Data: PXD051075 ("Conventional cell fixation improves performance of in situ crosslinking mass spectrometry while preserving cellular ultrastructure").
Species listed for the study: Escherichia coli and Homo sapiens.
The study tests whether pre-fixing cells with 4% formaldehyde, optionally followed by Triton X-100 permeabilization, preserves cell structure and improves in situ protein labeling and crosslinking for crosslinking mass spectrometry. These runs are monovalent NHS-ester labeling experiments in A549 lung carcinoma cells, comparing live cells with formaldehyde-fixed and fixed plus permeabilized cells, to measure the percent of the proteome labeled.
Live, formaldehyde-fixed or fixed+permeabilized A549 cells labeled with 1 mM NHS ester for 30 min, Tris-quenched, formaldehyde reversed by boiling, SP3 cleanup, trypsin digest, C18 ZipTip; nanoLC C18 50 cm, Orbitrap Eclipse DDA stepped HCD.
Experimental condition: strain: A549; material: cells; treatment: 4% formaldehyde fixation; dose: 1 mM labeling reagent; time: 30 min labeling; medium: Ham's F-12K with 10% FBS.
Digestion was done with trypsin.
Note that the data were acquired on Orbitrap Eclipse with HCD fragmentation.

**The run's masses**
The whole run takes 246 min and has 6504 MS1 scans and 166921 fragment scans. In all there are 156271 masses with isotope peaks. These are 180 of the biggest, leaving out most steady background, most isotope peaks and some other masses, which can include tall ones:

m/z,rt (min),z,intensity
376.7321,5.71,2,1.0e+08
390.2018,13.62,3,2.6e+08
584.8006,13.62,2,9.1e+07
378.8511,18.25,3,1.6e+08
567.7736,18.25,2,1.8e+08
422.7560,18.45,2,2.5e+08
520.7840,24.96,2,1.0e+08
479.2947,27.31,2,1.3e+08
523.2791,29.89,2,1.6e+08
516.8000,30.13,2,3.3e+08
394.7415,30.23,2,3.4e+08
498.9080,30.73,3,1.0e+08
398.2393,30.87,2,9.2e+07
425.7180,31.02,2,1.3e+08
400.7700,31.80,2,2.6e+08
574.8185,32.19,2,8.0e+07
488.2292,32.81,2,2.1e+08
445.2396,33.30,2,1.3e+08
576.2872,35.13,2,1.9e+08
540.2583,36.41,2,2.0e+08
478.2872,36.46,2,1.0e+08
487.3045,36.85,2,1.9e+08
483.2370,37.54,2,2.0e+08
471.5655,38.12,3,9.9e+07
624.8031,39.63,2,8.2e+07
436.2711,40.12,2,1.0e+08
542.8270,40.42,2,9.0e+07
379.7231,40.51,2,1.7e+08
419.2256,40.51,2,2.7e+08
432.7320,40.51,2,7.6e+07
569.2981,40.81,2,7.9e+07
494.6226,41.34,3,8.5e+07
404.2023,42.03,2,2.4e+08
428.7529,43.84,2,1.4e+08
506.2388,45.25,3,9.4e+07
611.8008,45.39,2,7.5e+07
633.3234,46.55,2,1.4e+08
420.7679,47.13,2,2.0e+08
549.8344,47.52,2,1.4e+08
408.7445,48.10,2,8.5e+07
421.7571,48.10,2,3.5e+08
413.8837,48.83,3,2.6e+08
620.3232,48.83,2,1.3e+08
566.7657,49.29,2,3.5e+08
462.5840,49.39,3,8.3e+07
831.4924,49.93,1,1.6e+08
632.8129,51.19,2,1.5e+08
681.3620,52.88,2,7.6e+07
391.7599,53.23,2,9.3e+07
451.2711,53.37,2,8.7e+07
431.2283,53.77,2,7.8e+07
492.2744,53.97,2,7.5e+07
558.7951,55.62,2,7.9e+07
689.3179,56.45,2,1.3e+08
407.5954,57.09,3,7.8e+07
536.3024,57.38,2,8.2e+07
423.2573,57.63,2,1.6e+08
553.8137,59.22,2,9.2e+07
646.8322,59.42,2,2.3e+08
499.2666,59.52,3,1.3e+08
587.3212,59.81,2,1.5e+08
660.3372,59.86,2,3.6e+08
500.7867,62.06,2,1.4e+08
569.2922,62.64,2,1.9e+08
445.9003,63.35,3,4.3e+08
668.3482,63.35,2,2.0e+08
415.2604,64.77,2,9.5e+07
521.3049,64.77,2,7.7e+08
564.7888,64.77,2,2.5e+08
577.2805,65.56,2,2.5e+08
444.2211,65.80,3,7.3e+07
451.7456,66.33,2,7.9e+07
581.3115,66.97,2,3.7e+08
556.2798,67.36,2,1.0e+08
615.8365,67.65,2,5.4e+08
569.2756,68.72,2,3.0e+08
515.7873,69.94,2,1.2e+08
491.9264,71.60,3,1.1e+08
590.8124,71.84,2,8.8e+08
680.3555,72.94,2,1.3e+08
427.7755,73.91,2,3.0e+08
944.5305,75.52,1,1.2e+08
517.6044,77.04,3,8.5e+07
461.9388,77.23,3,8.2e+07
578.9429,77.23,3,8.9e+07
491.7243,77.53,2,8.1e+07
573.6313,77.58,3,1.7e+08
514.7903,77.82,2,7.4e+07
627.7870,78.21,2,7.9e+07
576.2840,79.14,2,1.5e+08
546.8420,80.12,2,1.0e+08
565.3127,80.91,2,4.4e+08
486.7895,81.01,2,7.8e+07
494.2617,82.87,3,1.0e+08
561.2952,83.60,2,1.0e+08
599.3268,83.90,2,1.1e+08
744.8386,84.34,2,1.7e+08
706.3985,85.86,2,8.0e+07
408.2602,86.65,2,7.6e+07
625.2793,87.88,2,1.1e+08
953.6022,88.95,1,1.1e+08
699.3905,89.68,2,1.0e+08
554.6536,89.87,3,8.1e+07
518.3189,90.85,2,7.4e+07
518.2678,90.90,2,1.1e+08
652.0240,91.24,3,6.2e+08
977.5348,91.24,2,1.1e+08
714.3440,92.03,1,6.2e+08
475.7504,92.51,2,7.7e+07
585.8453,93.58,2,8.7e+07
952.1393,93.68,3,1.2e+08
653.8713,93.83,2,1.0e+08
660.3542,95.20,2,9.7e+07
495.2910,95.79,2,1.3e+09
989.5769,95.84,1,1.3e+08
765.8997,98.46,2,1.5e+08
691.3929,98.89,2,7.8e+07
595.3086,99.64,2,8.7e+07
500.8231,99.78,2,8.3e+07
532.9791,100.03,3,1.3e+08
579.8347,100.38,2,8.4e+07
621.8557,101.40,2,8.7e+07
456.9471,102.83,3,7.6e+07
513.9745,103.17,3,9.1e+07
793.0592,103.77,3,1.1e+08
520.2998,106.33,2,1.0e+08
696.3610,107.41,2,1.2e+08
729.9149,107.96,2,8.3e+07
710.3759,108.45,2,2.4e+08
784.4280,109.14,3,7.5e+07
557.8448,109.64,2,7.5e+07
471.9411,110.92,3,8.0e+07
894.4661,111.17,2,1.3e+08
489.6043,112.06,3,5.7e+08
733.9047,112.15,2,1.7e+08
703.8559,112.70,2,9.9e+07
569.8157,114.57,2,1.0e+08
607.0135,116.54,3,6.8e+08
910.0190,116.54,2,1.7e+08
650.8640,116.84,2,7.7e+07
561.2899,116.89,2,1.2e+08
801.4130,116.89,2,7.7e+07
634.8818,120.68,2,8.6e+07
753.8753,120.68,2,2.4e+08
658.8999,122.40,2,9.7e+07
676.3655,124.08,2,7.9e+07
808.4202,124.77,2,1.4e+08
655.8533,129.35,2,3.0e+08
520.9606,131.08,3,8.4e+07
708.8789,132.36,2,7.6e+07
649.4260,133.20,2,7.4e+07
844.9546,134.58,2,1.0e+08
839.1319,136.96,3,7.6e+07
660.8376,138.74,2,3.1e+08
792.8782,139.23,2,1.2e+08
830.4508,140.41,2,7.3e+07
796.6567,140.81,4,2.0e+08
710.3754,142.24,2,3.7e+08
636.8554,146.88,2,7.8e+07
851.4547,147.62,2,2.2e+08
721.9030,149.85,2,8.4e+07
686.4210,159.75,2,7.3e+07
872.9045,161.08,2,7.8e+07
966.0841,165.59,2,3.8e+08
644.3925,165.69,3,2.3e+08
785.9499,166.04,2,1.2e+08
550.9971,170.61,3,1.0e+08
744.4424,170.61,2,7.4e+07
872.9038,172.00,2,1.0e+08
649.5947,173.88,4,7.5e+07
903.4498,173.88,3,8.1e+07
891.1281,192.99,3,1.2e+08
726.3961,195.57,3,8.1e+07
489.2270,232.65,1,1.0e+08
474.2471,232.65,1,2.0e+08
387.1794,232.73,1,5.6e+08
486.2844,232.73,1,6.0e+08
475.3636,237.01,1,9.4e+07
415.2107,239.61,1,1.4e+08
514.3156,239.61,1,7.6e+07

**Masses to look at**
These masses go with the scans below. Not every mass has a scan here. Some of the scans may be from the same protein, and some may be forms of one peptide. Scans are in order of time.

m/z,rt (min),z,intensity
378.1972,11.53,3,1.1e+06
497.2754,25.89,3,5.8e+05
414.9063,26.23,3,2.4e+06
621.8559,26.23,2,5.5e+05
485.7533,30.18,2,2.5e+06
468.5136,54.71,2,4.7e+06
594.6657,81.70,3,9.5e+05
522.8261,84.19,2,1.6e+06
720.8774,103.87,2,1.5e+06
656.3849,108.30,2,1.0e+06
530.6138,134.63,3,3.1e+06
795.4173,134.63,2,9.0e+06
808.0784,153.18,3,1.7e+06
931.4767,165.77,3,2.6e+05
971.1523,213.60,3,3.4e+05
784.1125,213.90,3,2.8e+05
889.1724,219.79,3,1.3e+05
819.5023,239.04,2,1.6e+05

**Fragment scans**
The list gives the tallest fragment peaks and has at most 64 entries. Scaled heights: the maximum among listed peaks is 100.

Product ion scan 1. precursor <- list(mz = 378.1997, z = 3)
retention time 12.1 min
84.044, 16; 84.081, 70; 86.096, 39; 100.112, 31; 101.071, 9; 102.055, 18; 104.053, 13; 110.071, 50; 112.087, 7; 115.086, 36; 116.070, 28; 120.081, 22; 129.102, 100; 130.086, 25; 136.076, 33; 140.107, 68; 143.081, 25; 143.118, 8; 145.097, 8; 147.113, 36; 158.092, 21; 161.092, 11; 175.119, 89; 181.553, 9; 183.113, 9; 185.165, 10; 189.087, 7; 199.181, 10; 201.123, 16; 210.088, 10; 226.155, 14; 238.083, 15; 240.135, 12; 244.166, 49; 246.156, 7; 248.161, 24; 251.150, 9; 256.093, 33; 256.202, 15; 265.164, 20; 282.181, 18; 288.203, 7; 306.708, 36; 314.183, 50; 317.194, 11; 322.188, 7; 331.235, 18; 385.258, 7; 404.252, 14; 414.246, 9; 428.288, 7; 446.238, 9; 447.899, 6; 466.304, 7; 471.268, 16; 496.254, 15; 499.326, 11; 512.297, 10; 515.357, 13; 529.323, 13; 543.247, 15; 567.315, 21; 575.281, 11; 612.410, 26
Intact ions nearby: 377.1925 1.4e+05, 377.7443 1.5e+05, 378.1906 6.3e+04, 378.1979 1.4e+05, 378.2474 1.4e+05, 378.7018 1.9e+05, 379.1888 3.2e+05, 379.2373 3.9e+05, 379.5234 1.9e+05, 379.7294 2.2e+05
Explained peaks: -
Top candidate: not identified

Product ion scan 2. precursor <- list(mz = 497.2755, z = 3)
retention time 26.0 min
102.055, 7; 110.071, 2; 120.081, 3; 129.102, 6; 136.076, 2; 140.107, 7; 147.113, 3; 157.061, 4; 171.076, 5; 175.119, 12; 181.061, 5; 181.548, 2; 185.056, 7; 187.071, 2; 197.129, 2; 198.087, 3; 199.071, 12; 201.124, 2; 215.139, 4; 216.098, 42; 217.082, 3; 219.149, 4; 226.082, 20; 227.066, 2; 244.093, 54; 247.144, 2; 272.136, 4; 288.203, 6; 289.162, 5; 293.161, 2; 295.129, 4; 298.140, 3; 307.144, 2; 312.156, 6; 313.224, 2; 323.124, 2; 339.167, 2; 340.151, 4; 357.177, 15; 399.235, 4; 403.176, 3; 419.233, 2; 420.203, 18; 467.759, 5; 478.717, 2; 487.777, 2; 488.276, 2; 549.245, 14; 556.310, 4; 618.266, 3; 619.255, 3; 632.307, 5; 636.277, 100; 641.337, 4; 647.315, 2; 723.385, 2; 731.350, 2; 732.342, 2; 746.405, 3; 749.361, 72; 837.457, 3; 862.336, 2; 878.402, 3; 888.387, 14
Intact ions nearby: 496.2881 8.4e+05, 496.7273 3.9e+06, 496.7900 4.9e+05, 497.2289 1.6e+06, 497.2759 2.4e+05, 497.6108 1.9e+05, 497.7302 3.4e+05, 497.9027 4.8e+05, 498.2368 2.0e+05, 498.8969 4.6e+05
Explained peaks: 175.119: y1; 288.203: y2; 641.337: y5; 837.457: y7; 419.233: y7(2+); 467.759: y8(2+); 313.224: b2; 556.310: b4; 723.385: y6-NH3; 110.071: H immonium
Top candidate: K[+56.0262]KQDPPVTHDLR [25%]; or KK[+56.0262]QDPPVTHDLR [15%]
The peaks do not settle the modification site.

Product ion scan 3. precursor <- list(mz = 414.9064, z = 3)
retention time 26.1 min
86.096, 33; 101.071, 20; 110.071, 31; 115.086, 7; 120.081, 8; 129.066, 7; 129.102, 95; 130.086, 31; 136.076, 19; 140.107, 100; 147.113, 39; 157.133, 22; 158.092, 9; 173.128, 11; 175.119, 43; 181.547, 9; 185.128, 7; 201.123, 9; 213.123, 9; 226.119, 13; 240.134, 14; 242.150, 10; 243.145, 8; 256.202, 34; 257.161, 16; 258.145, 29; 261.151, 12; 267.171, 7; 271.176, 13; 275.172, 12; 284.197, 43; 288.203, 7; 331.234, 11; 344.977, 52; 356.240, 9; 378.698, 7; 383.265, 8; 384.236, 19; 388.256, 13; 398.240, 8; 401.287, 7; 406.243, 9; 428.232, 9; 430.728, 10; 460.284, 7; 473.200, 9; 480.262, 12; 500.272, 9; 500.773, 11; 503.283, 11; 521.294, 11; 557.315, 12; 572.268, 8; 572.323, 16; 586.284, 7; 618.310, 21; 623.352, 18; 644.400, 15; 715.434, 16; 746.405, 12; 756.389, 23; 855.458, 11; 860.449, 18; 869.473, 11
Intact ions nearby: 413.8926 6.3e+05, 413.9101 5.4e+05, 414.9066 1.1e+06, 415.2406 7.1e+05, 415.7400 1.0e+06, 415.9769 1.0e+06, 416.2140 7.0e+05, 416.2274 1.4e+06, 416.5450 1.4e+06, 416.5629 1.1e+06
Explained peaks: 147.113: y1; 275.172: y2; 388.256: y3; 756.389: b7; 378.698: b7(2+); 855.458: b8; 428.232: b8(2+); 129.102: y1-H2O; 130.086: y1-NH3; 257.161: y2-H2O; 258.145: y2-NH3; 86.096: L/I immonium; 101.071: Q immonium
Top candidate: KGIQAEEVLQK [90%]

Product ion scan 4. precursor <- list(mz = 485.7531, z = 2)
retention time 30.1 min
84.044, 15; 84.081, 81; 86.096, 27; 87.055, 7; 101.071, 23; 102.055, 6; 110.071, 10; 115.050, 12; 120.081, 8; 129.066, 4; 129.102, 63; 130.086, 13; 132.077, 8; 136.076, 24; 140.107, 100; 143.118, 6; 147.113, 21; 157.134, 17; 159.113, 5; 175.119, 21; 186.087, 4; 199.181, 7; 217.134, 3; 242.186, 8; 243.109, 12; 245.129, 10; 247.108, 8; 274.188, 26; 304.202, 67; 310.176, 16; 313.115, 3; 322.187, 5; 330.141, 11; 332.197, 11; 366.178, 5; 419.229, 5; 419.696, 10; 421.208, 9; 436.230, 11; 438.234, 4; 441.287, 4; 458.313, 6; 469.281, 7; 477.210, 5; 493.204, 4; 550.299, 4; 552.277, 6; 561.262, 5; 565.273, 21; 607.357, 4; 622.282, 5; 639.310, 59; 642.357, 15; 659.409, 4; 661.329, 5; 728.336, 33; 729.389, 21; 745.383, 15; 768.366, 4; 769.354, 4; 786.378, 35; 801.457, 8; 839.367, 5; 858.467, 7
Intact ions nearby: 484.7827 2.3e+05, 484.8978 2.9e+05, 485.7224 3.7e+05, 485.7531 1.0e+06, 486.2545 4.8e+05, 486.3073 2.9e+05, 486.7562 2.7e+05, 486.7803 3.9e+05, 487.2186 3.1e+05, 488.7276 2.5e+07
Explained peaks: 147.113: y1; 310.176: y2; 438.234: y3; 552.277: y4; 639.310: y5; 786.378: y6; 332.197: b2; 419.229: b3; 661.329: b5; 129.102: y1-H2O; 130.086: y1-NH3; 421.208: y3-NH3; 622.282: y5-NH3; 768.366: y6-H2O; 769.354: y6-NH3; 157.134: a1; 304.202: a2; 330.141: internal SNQ; 477.210: internal FSNQ; 493.204: internal SNQY; 84.044: Q-NH3 immonium; 84.081: K-NH3 immonium; 87.055: N immonium; 101.071: Q immonium; 120.081: F immonium; 136.076: Y immonium
Top candidate: K[+56.0262]FSNQYK [75%]; or [+56.0262]-KFSNQYK [15%]
The peaks do not settle the modification site.

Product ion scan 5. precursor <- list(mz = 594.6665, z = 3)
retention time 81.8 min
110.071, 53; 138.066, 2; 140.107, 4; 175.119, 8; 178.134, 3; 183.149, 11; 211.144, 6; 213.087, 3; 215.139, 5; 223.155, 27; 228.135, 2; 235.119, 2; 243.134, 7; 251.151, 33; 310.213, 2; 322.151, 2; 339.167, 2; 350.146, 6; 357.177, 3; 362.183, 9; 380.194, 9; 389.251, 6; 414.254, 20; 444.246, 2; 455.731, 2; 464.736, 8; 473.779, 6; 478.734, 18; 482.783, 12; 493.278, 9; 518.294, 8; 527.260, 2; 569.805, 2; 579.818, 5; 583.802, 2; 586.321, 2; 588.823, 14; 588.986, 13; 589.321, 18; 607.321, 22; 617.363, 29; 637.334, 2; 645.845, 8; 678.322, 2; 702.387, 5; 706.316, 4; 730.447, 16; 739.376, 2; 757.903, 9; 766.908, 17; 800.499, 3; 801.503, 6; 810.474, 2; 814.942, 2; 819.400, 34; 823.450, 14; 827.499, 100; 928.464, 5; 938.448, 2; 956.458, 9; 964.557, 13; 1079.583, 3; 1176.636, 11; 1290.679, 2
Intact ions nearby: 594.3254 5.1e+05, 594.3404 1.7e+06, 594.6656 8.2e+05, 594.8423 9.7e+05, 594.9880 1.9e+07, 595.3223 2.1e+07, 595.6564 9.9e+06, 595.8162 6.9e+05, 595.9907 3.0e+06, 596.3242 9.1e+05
Explained peaks: 175.119: y1; 607.321: b6; 589.321: b6-H2O; 819.400: b8-NH3
Top candidate: AGFLAFTQLPKFRER selected as M+1 [30%]

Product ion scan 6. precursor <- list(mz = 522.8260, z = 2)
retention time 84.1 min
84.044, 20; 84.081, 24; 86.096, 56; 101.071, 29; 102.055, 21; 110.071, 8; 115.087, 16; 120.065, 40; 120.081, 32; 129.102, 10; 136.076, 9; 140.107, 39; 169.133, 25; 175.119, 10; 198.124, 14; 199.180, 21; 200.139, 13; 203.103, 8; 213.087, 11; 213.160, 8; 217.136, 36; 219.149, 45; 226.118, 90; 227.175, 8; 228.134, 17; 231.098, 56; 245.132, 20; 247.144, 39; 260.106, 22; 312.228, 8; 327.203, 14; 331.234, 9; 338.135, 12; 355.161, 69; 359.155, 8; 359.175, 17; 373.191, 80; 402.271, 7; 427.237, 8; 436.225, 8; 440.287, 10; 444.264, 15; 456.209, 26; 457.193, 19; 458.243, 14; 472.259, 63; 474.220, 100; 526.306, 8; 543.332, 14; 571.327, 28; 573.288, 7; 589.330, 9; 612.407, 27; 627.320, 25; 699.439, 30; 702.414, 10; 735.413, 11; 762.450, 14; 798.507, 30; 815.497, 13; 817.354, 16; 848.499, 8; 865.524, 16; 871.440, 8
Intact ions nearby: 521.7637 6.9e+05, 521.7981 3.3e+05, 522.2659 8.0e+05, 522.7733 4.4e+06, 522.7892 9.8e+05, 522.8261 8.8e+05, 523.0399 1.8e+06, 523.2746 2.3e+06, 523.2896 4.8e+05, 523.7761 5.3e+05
Explained peaks: 331.234: y2; 402.271: y3; 612.407: y5; 699.439: y6; 798.507: y7; 247.144: b2; 129.102: y1-H2O; 219.149: a2; 84.081: K-NH3 immonium; 86.096: L/I immonium; 120.081: F immonium
Top candidate: VFVSPLAK[+56.0262]K [70%]

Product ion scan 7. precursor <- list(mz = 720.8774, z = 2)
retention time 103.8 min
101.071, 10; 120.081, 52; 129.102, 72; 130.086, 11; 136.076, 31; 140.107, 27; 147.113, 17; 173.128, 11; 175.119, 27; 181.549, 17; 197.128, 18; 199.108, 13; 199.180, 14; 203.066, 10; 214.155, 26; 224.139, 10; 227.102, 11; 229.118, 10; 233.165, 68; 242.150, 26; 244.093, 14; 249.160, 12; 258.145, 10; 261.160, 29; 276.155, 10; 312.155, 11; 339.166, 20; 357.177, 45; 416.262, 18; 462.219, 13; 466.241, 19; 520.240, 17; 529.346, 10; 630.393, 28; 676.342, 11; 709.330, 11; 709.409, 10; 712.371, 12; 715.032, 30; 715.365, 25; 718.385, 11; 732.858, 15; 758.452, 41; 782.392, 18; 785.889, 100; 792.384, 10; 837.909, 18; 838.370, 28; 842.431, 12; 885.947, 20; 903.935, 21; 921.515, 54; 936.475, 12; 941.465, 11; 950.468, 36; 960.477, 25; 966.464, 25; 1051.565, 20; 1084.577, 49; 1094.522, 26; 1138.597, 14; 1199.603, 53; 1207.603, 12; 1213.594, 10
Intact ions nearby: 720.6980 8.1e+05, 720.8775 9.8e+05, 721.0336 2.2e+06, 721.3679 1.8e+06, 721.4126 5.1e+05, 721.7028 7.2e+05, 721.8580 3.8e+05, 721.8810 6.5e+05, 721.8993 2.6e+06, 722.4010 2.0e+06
Explained peaks: 175.119: y1; 416.262: y4; 529.346: y5; 630.393: y6; 758.452: y7; 921.515: y8; 1084.577: y9; 1199.603: y10; 242.150: b2; 357.177: b3; 520.240: b4; 224.139: b2-H2O; 339.166: b3-H2O; 214.155: a2; 712.371: parent-NH3(2+); 101.071: Q immonium; 136.076: Y immonium
Top candidate: GK[+56.0262]DYYQTLGLAR [90%]

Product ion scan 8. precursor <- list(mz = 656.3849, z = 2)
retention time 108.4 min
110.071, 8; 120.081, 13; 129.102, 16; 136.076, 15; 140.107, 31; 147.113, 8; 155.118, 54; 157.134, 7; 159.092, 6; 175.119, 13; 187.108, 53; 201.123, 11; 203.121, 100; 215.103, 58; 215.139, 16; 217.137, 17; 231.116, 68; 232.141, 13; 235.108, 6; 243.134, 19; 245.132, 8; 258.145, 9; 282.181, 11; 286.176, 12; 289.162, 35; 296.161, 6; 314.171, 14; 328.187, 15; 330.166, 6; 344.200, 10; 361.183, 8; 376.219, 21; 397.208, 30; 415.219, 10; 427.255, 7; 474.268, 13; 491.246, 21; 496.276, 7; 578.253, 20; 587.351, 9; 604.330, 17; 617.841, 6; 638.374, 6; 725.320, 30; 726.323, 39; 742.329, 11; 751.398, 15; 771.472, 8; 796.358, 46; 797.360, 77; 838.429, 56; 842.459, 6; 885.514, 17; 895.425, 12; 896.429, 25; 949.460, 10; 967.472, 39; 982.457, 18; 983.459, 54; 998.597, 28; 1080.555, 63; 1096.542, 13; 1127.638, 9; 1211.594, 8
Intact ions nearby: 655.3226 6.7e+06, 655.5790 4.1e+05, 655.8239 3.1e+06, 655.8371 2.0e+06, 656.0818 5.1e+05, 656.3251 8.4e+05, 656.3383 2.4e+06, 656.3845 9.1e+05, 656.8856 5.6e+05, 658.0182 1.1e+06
Explained peaks: 175.119: y1; 232.141: y2; 361.183: y3; 474.268: y4; 587.351: y5; 771.472: y6; 885.514: y7; 998.597: y8; 1127.638: y9; 314.171: b2; 427.255: b3; 296.161: b2-H2O; 157.134: a1; 286.176: a2
Top candidate: K[+56.0262]ELNK[+56.0262]ILEGR [35%]

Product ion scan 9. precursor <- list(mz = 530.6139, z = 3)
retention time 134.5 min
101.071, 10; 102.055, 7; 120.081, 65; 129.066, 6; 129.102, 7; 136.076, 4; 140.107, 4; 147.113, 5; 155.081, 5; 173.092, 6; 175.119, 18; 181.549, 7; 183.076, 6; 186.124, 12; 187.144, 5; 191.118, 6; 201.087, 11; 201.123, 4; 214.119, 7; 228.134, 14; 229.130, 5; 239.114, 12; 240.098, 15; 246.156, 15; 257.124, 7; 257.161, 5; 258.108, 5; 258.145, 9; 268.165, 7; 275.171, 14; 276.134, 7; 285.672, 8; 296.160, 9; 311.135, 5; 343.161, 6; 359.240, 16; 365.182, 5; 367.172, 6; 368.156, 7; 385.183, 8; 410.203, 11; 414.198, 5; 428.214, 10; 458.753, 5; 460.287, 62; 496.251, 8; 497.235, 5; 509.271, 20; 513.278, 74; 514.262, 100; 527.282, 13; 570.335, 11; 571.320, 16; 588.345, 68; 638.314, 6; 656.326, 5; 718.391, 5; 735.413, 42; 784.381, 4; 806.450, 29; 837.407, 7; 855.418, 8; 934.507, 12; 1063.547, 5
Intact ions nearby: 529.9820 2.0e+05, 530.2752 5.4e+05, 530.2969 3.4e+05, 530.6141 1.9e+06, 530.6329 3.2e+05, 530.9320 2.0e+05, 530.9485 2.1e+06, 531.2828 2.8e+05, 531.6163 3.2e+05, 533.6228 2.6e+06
Explained peaks: 175.119: y1; 246.156: y2; 359.240: y3; 460.287: y4; 588.345: y5; 735.413: y6; 806.450: y7; 934.507: y8; 1063.547: y9; 201.087: b2; 428.214: b4; 527.282: b5; 656.326: b6; 784.381: b7; 855.418: b8; 229.130: y2-NH3; 570.335: y5-H2O; 571.320: y5-NH3; 285.672: y5-H2O(2+); 718.391: y6-NH3; 458.753: y8-H2O(2+); 183.076: b2-H2O; 296.160: b3-H2O; 410.203: b4-H2O; 509.271: b5-H2O; 638.314: b6-H2O; 837.407: b8-H2O; 102.055: a1; 173.092: a2; 186.124: internal NV-CO; 214.119: internal NV; 228.134: internal IN; 240.098: internal EQ-H2O; 258.108: internal EQ; 276.134: internal FQ; 343.161: internal NVE; 101.071: Q immonium; 120.081: F immonium
Top candidate: EAINVEQAFQTIAR [99%]

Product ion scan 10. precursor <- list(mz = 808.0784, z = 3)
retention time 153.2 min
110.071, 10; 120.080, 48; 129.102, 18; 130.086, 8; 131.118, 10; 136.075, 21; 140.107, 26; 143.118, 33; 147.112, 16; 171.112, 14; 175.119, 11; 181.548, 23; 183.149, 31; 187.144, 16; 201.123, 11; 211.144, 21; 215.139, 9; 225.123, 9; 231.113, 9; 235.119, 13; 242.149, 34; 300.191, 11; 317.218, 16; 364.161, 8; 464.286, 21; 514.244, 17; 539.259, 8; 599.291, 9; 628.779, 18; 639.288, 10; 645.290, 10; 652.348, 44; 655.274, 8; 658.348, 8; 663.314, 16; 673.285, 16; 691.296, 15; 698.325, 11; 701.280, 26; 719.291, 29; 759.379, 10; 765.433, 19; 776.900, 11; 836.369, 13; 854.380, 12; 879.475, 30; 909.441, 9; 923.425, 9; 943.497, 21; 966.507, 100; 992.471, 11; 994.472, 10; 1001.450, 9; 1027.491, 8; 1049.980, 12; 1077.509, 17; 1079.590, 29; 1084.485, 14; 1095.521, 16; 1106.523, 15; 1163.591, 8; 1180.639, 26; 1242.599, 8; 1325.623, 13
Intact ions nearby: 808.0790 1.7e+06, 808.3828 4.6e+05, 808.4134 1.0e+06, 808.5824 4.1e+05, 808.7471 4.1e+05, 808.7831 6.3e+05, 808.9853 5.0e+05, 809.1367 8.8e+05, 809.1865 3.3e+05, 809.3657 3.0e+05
Explained peaks: 147.112: y1; 317.218: y3; 464.286: y4; 652.348: y6; 765.433: y7; 879.475: y8; 966.507: y9; 1079.590: y10; 1180.639: y11; 242.149: b2; 994.472: b9; 1095.521: b10; 1242.599: b11; 129.102: y1-H2O; 130.086: y1-NH3; 300.191: y3-NH3; 225.123: b2-NH3; 1077.509: b10-H2O; 539.259: b10-H2O(2+); 1325.623: b12-H2O; 663.314: b12-H2O(2+); 143.118: internal LG-CO; 171.112: internal LG; 187.144: internal TI-CO; 201.123: internal IS; 215.139: internal TI; 235.119: internal PH; 364.161: internal PHE; 639.288: internal PHEFQ; 110.071: H immonium; 120.080: F immonium
Top candidate: LQPHEFQGGTFTISNLGMFGIK [99%]

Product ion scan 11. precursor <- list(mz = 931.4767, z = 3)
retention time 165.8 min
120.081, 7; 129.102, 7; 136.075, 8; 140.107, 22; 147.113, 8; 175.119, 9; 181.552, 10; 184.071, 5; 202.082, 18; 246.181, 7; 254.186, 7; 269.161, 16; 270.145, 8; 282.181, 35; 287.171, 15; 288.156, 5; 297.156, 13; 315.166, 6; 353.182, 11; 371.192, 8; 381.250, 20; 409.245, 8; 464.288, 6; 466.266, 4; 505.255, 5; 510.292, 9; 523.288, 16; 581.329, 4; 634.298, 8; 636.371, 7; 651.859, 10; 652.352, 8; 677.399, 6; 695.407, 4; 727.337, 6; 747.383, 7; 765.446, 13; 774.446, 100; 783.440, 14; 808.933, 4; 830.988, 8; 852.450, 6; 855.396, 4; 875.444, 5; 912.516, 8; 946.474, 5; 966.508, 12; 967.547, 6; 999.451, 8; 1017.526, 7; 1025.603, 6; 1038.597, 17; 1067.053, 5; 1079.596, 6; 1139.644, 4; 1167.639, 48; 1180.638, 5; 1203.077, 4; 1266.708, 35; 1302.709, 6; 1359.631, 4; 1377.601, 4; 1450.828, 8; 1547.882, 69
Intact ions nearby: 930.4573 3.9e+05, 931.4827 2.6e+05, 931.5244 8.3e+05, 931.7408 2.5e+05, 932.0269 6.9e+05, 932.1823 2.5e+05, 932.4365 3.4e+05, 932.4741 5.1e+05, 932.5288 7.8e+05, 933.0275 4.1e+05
Explained peaks: 147.113: y1; 464.288: y4; 652.352: y6; 765.446: y7; 966.508: y9; 1079.596: y10; 1180.638: y11; 371.192: b3; 129.102: y1-H2O; 353.182: b3-H2O; 466.266: b4-H2O; 120.081: F immonium
Top candidate: EGK[+56.0262]LQPHEFQGGTFTISNLGMFGIK [30%]

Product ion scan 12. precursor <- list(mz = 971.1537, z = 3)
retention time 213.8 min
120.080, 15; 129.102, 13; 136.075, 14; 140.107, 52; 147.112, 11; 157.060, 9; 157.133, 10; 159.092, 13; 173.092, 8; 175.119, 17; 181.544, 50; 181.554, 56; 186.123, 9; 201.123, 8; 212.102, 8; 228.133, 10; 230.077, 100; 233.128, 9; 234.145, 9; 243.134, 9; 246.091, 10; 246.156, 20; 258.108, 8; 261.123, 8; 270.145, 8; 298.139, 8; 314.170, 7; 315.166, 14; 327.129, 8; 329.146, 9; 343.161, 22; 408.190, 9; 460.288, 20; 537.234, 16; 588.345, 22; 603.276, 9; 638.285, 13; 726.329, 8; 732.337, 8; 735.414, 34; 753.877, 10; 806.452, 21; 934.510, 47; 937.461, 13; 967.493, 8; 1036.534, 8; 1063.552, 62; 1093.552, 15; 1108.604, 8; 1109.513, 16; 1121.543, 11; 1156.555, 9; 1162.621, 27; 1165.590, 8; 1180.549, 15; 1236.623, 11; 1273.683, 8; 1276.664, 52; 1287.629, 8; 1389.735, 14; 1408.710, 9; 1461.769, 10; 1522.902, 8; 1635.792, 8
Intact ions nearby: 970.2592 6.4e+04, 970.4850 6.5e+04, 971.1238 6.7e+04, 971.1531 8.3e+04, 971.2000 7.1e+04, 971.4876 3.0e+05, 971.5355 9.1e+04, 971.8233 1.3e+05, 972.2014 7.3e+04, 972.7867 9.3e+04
Compared with scan 9, the neutral mass is about 1321.62 Da heavier. Shared peaks include that scan's y1, y2, y4, y5, y6, y7, y8 and y9.
Explained peaks: 175.119: y1; 246.156: y2; 460.288: y4; 588.345: y5; 735.414: y6; 806.452: y7; 934.510: y8; 1063.552: y9; 1162.621: y10; 1276.664: y11; 1389.735: y12; 1635.792: b14; 732.337: b6-NH3; 314.170: internal EAI; 329.146: internal EQA; 343.161: internal NVE; 408.190: internal PYF; 537.234: internal PYFE; 638.285: internal PYFET; 120.080: F immonium; 136.075: Y immonium
Top candidate: NNIPYFETSAK[+57.0215]EAINVEQAFQTIAR [60%]; or NNIPYFE[+57.0215]TSAKEAINVEQAFQTIAR [5%]; or NNIPYFETSAKE[+57.0215]AINVEQAFQTIAR [5%]
The peaks do not settle the modification site.

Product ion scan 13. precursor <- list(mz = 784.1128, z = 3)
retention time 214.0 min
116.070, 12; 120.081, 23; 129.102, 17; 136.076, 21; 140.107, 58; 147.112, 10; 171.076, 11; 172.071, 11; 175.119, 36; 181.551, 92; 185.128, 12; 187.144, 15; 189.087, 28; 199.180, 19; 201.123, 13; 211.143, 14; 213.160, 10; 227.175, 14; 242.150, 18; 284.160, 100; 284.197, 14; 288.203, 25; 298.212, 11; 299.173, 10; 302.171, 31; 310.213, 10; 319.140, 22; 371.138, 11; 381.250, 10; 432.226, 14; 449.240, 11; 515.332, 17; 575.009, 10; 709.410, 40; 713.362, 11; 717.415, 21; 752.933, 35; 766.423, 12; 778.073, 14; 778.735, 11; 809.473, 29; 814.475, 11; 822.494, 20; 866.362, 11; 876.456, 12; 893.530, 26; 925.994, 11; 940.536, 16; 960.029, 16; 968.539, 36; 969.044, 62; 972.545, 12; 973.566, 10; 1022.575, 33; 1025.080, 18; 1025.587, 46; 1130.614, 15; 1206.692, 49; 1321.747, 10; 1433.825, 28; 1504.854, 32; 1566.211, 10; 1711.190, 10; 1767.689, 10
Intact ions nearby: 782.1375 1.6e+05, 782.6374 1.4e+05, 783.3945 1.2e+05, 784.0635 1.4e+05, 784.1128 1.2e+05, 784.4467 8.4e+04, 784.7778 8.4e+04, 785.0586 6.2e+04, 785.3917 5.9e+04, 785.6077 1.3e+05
Explained peaks: 175.119: y1; 288.203: y2; 515.332: y4; 709.410: y6; 822.494: y7; 893.530: y8; 1022.575: y9; 1206.692: y10; 1433.825: y12; 717.415: y12(2+); 1504.854: y13; 752.933: y13(2+); 809.473: y14(2+); 968.539: y17(2+); 1025.080: y18(2+); 189.087: b2; 302.171: b3; 960.029: y17-NH3(2+); 171.076: b2-H2O; 284.160: b3-H2O; 172.071: internal GN; 185.128: internal IA; 199.180: internal II-CO; 213.160: internal VI; 227.175: internal II; 242.150: internal ALG; 284.197: internal IIG; 298.212: internal LK[+56.0262]; 299.173: internal IAN; 319.140: internal GNF; 432.226: internal IGNF; 120.081: F immonium; 969.044: y17(2+) iso1
Top candidate: STIIGNFIANLK[+56.0262]EALGHQVIR [90%]

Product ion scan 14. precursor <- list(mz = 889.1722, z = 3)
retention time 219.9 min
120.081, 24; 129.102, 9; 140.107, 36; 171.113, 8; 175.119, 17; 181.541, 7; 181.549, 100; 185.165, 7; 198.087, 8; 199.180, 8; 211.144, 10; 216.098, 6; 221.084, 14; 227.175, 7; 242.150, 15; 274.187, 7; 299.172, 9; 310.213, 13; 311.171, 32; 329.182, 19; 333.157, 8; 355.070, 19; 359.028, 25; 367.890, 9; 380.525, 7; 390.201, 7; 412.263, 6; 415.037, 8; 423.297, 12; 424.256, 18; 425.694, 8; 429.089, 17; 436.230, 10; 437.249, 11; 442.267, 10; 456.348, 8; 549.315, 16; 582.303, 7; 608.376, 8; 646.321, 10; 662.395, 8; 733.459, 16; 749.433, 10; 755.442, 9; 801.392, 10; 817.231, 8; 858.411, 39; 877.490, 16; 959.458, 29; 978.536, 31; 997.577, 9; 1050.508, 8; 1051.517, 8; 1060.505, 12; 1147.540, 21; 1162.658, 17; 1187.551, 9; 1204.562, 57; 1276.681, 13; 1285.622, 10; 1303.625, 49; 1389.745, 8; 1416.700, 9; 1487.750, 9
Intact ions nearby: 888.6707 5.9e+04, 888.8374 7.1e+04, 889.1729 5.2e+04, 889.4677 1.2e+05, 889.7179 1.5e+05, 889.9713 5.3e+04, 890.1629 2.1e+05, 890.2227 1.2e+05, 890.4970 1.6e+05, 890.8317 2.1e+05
Explained peaks: 175.119: y1; 436.230: y3; 549.315: y4; 662.395: y5; 749.433: y6; 877.490: y7; 978.536: y8; 1162.658: y9; 1050.508: b10; 1276.681: b12; 185.165: a2; 120.081: F immonium; 1051.517: b10 iso1
Top candidate: IVDGPDPENIILILK[+56.0262]TQSILFNR selected as M+1 [90%]

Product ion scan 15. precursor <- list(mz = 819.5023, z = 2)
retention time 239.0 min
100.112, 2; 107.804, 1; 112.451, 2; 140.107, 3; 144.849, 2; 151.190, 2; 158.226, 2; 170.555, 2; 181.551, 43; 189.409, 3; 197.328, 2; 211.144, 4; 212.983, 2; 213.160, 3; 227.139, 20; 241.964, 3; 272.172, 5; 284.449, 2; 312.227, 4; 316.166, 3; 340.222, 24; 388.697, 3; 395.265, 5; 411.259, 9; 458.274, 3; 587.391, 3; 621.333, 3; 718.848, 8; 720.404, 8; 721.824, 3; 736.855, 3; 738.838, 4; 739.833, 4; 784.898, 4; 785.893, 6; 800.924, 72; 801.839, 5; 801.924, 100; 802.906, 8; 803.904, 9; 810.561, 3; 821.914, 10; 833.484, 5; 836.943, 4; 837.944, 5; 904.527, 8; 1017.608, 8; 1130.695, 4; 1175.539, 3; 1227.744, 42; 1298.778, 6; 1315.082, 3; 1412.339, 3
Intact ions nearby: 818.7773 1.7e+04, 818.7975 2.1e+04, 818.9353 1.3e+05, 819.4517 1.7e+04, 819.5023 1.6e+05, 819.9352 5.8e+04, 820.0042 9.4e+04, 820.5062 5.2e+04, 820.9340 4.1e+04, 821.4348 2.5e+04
Explained peaks: -
Top candidate: unknown

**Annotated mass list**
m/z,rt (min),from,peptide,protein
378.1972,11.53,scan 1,unassigned,-
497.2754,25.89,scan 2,K[+56.0262]KQDPPVTHDLR (only a guess),"DNAJB1, if the peptide is right"
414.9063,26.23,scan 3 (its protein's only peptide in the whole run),KGIQAEEVLQK,GBP5 (rests on one peptide)
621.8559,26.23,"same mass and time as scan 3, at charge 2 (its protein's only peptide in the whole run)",KGIQAEEVLQK,GBP5 (rests on one peptide)
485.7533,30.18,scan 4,K[+56.0262]FSNQYK (site uncertain),RAB7A
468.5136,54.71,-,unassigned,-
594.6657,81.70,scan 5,AGFLAFTQLPKFRER selected as M+1 (only a guess),"DNAJC13, if the peptide is right"
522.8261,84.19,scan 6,VFVSPLAK[+56.0262]K (uncertain),"DLAT, if the peptide is right"
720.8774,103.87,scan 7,GK[+56.0262]DYYQTLGLAR,DNAJB1
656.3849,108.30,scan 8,K[+56.0262]ELNK[+56.0262]ILEGR (only a guess),"DLAT, if the peptide is right"
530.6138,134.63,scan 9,EAINVEQAFQTIAR,RAB7A
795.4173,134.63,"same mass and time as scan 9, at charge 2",EAINVEQAFQTIAR,RAB7A
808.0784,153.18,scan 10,LQPHEFQGGTFTISNLGMFGIK,DLAT
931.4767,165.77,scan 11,EGK[+56.0262]LQPHEFQGGTFTISNLGMFGIK (only a guess),"DLAT, if the peptide is right"
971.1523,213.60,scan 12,NNIPYFETSAK[+57.0215]EAINVEQAFQTIAR (uncertain),"RAB7A, if the peptide is right"
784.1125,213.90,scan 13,STIIGNFIANLK[+56.0262]EALGHQVIR,RARS2
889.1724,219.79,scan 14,IVDGPDPENIILILK[+56.0262]TQSILFNR selected as M+1,DNAJC13
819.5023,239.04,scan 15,unassigned,-

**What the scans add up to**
- Scans 4 and 9: 2 peptides of Ras-related protein Rab-7a (RAB7A, P51149). These scans cover residues 32-38 and 158-171 of its 207 residues. Scan 12 may belong here too.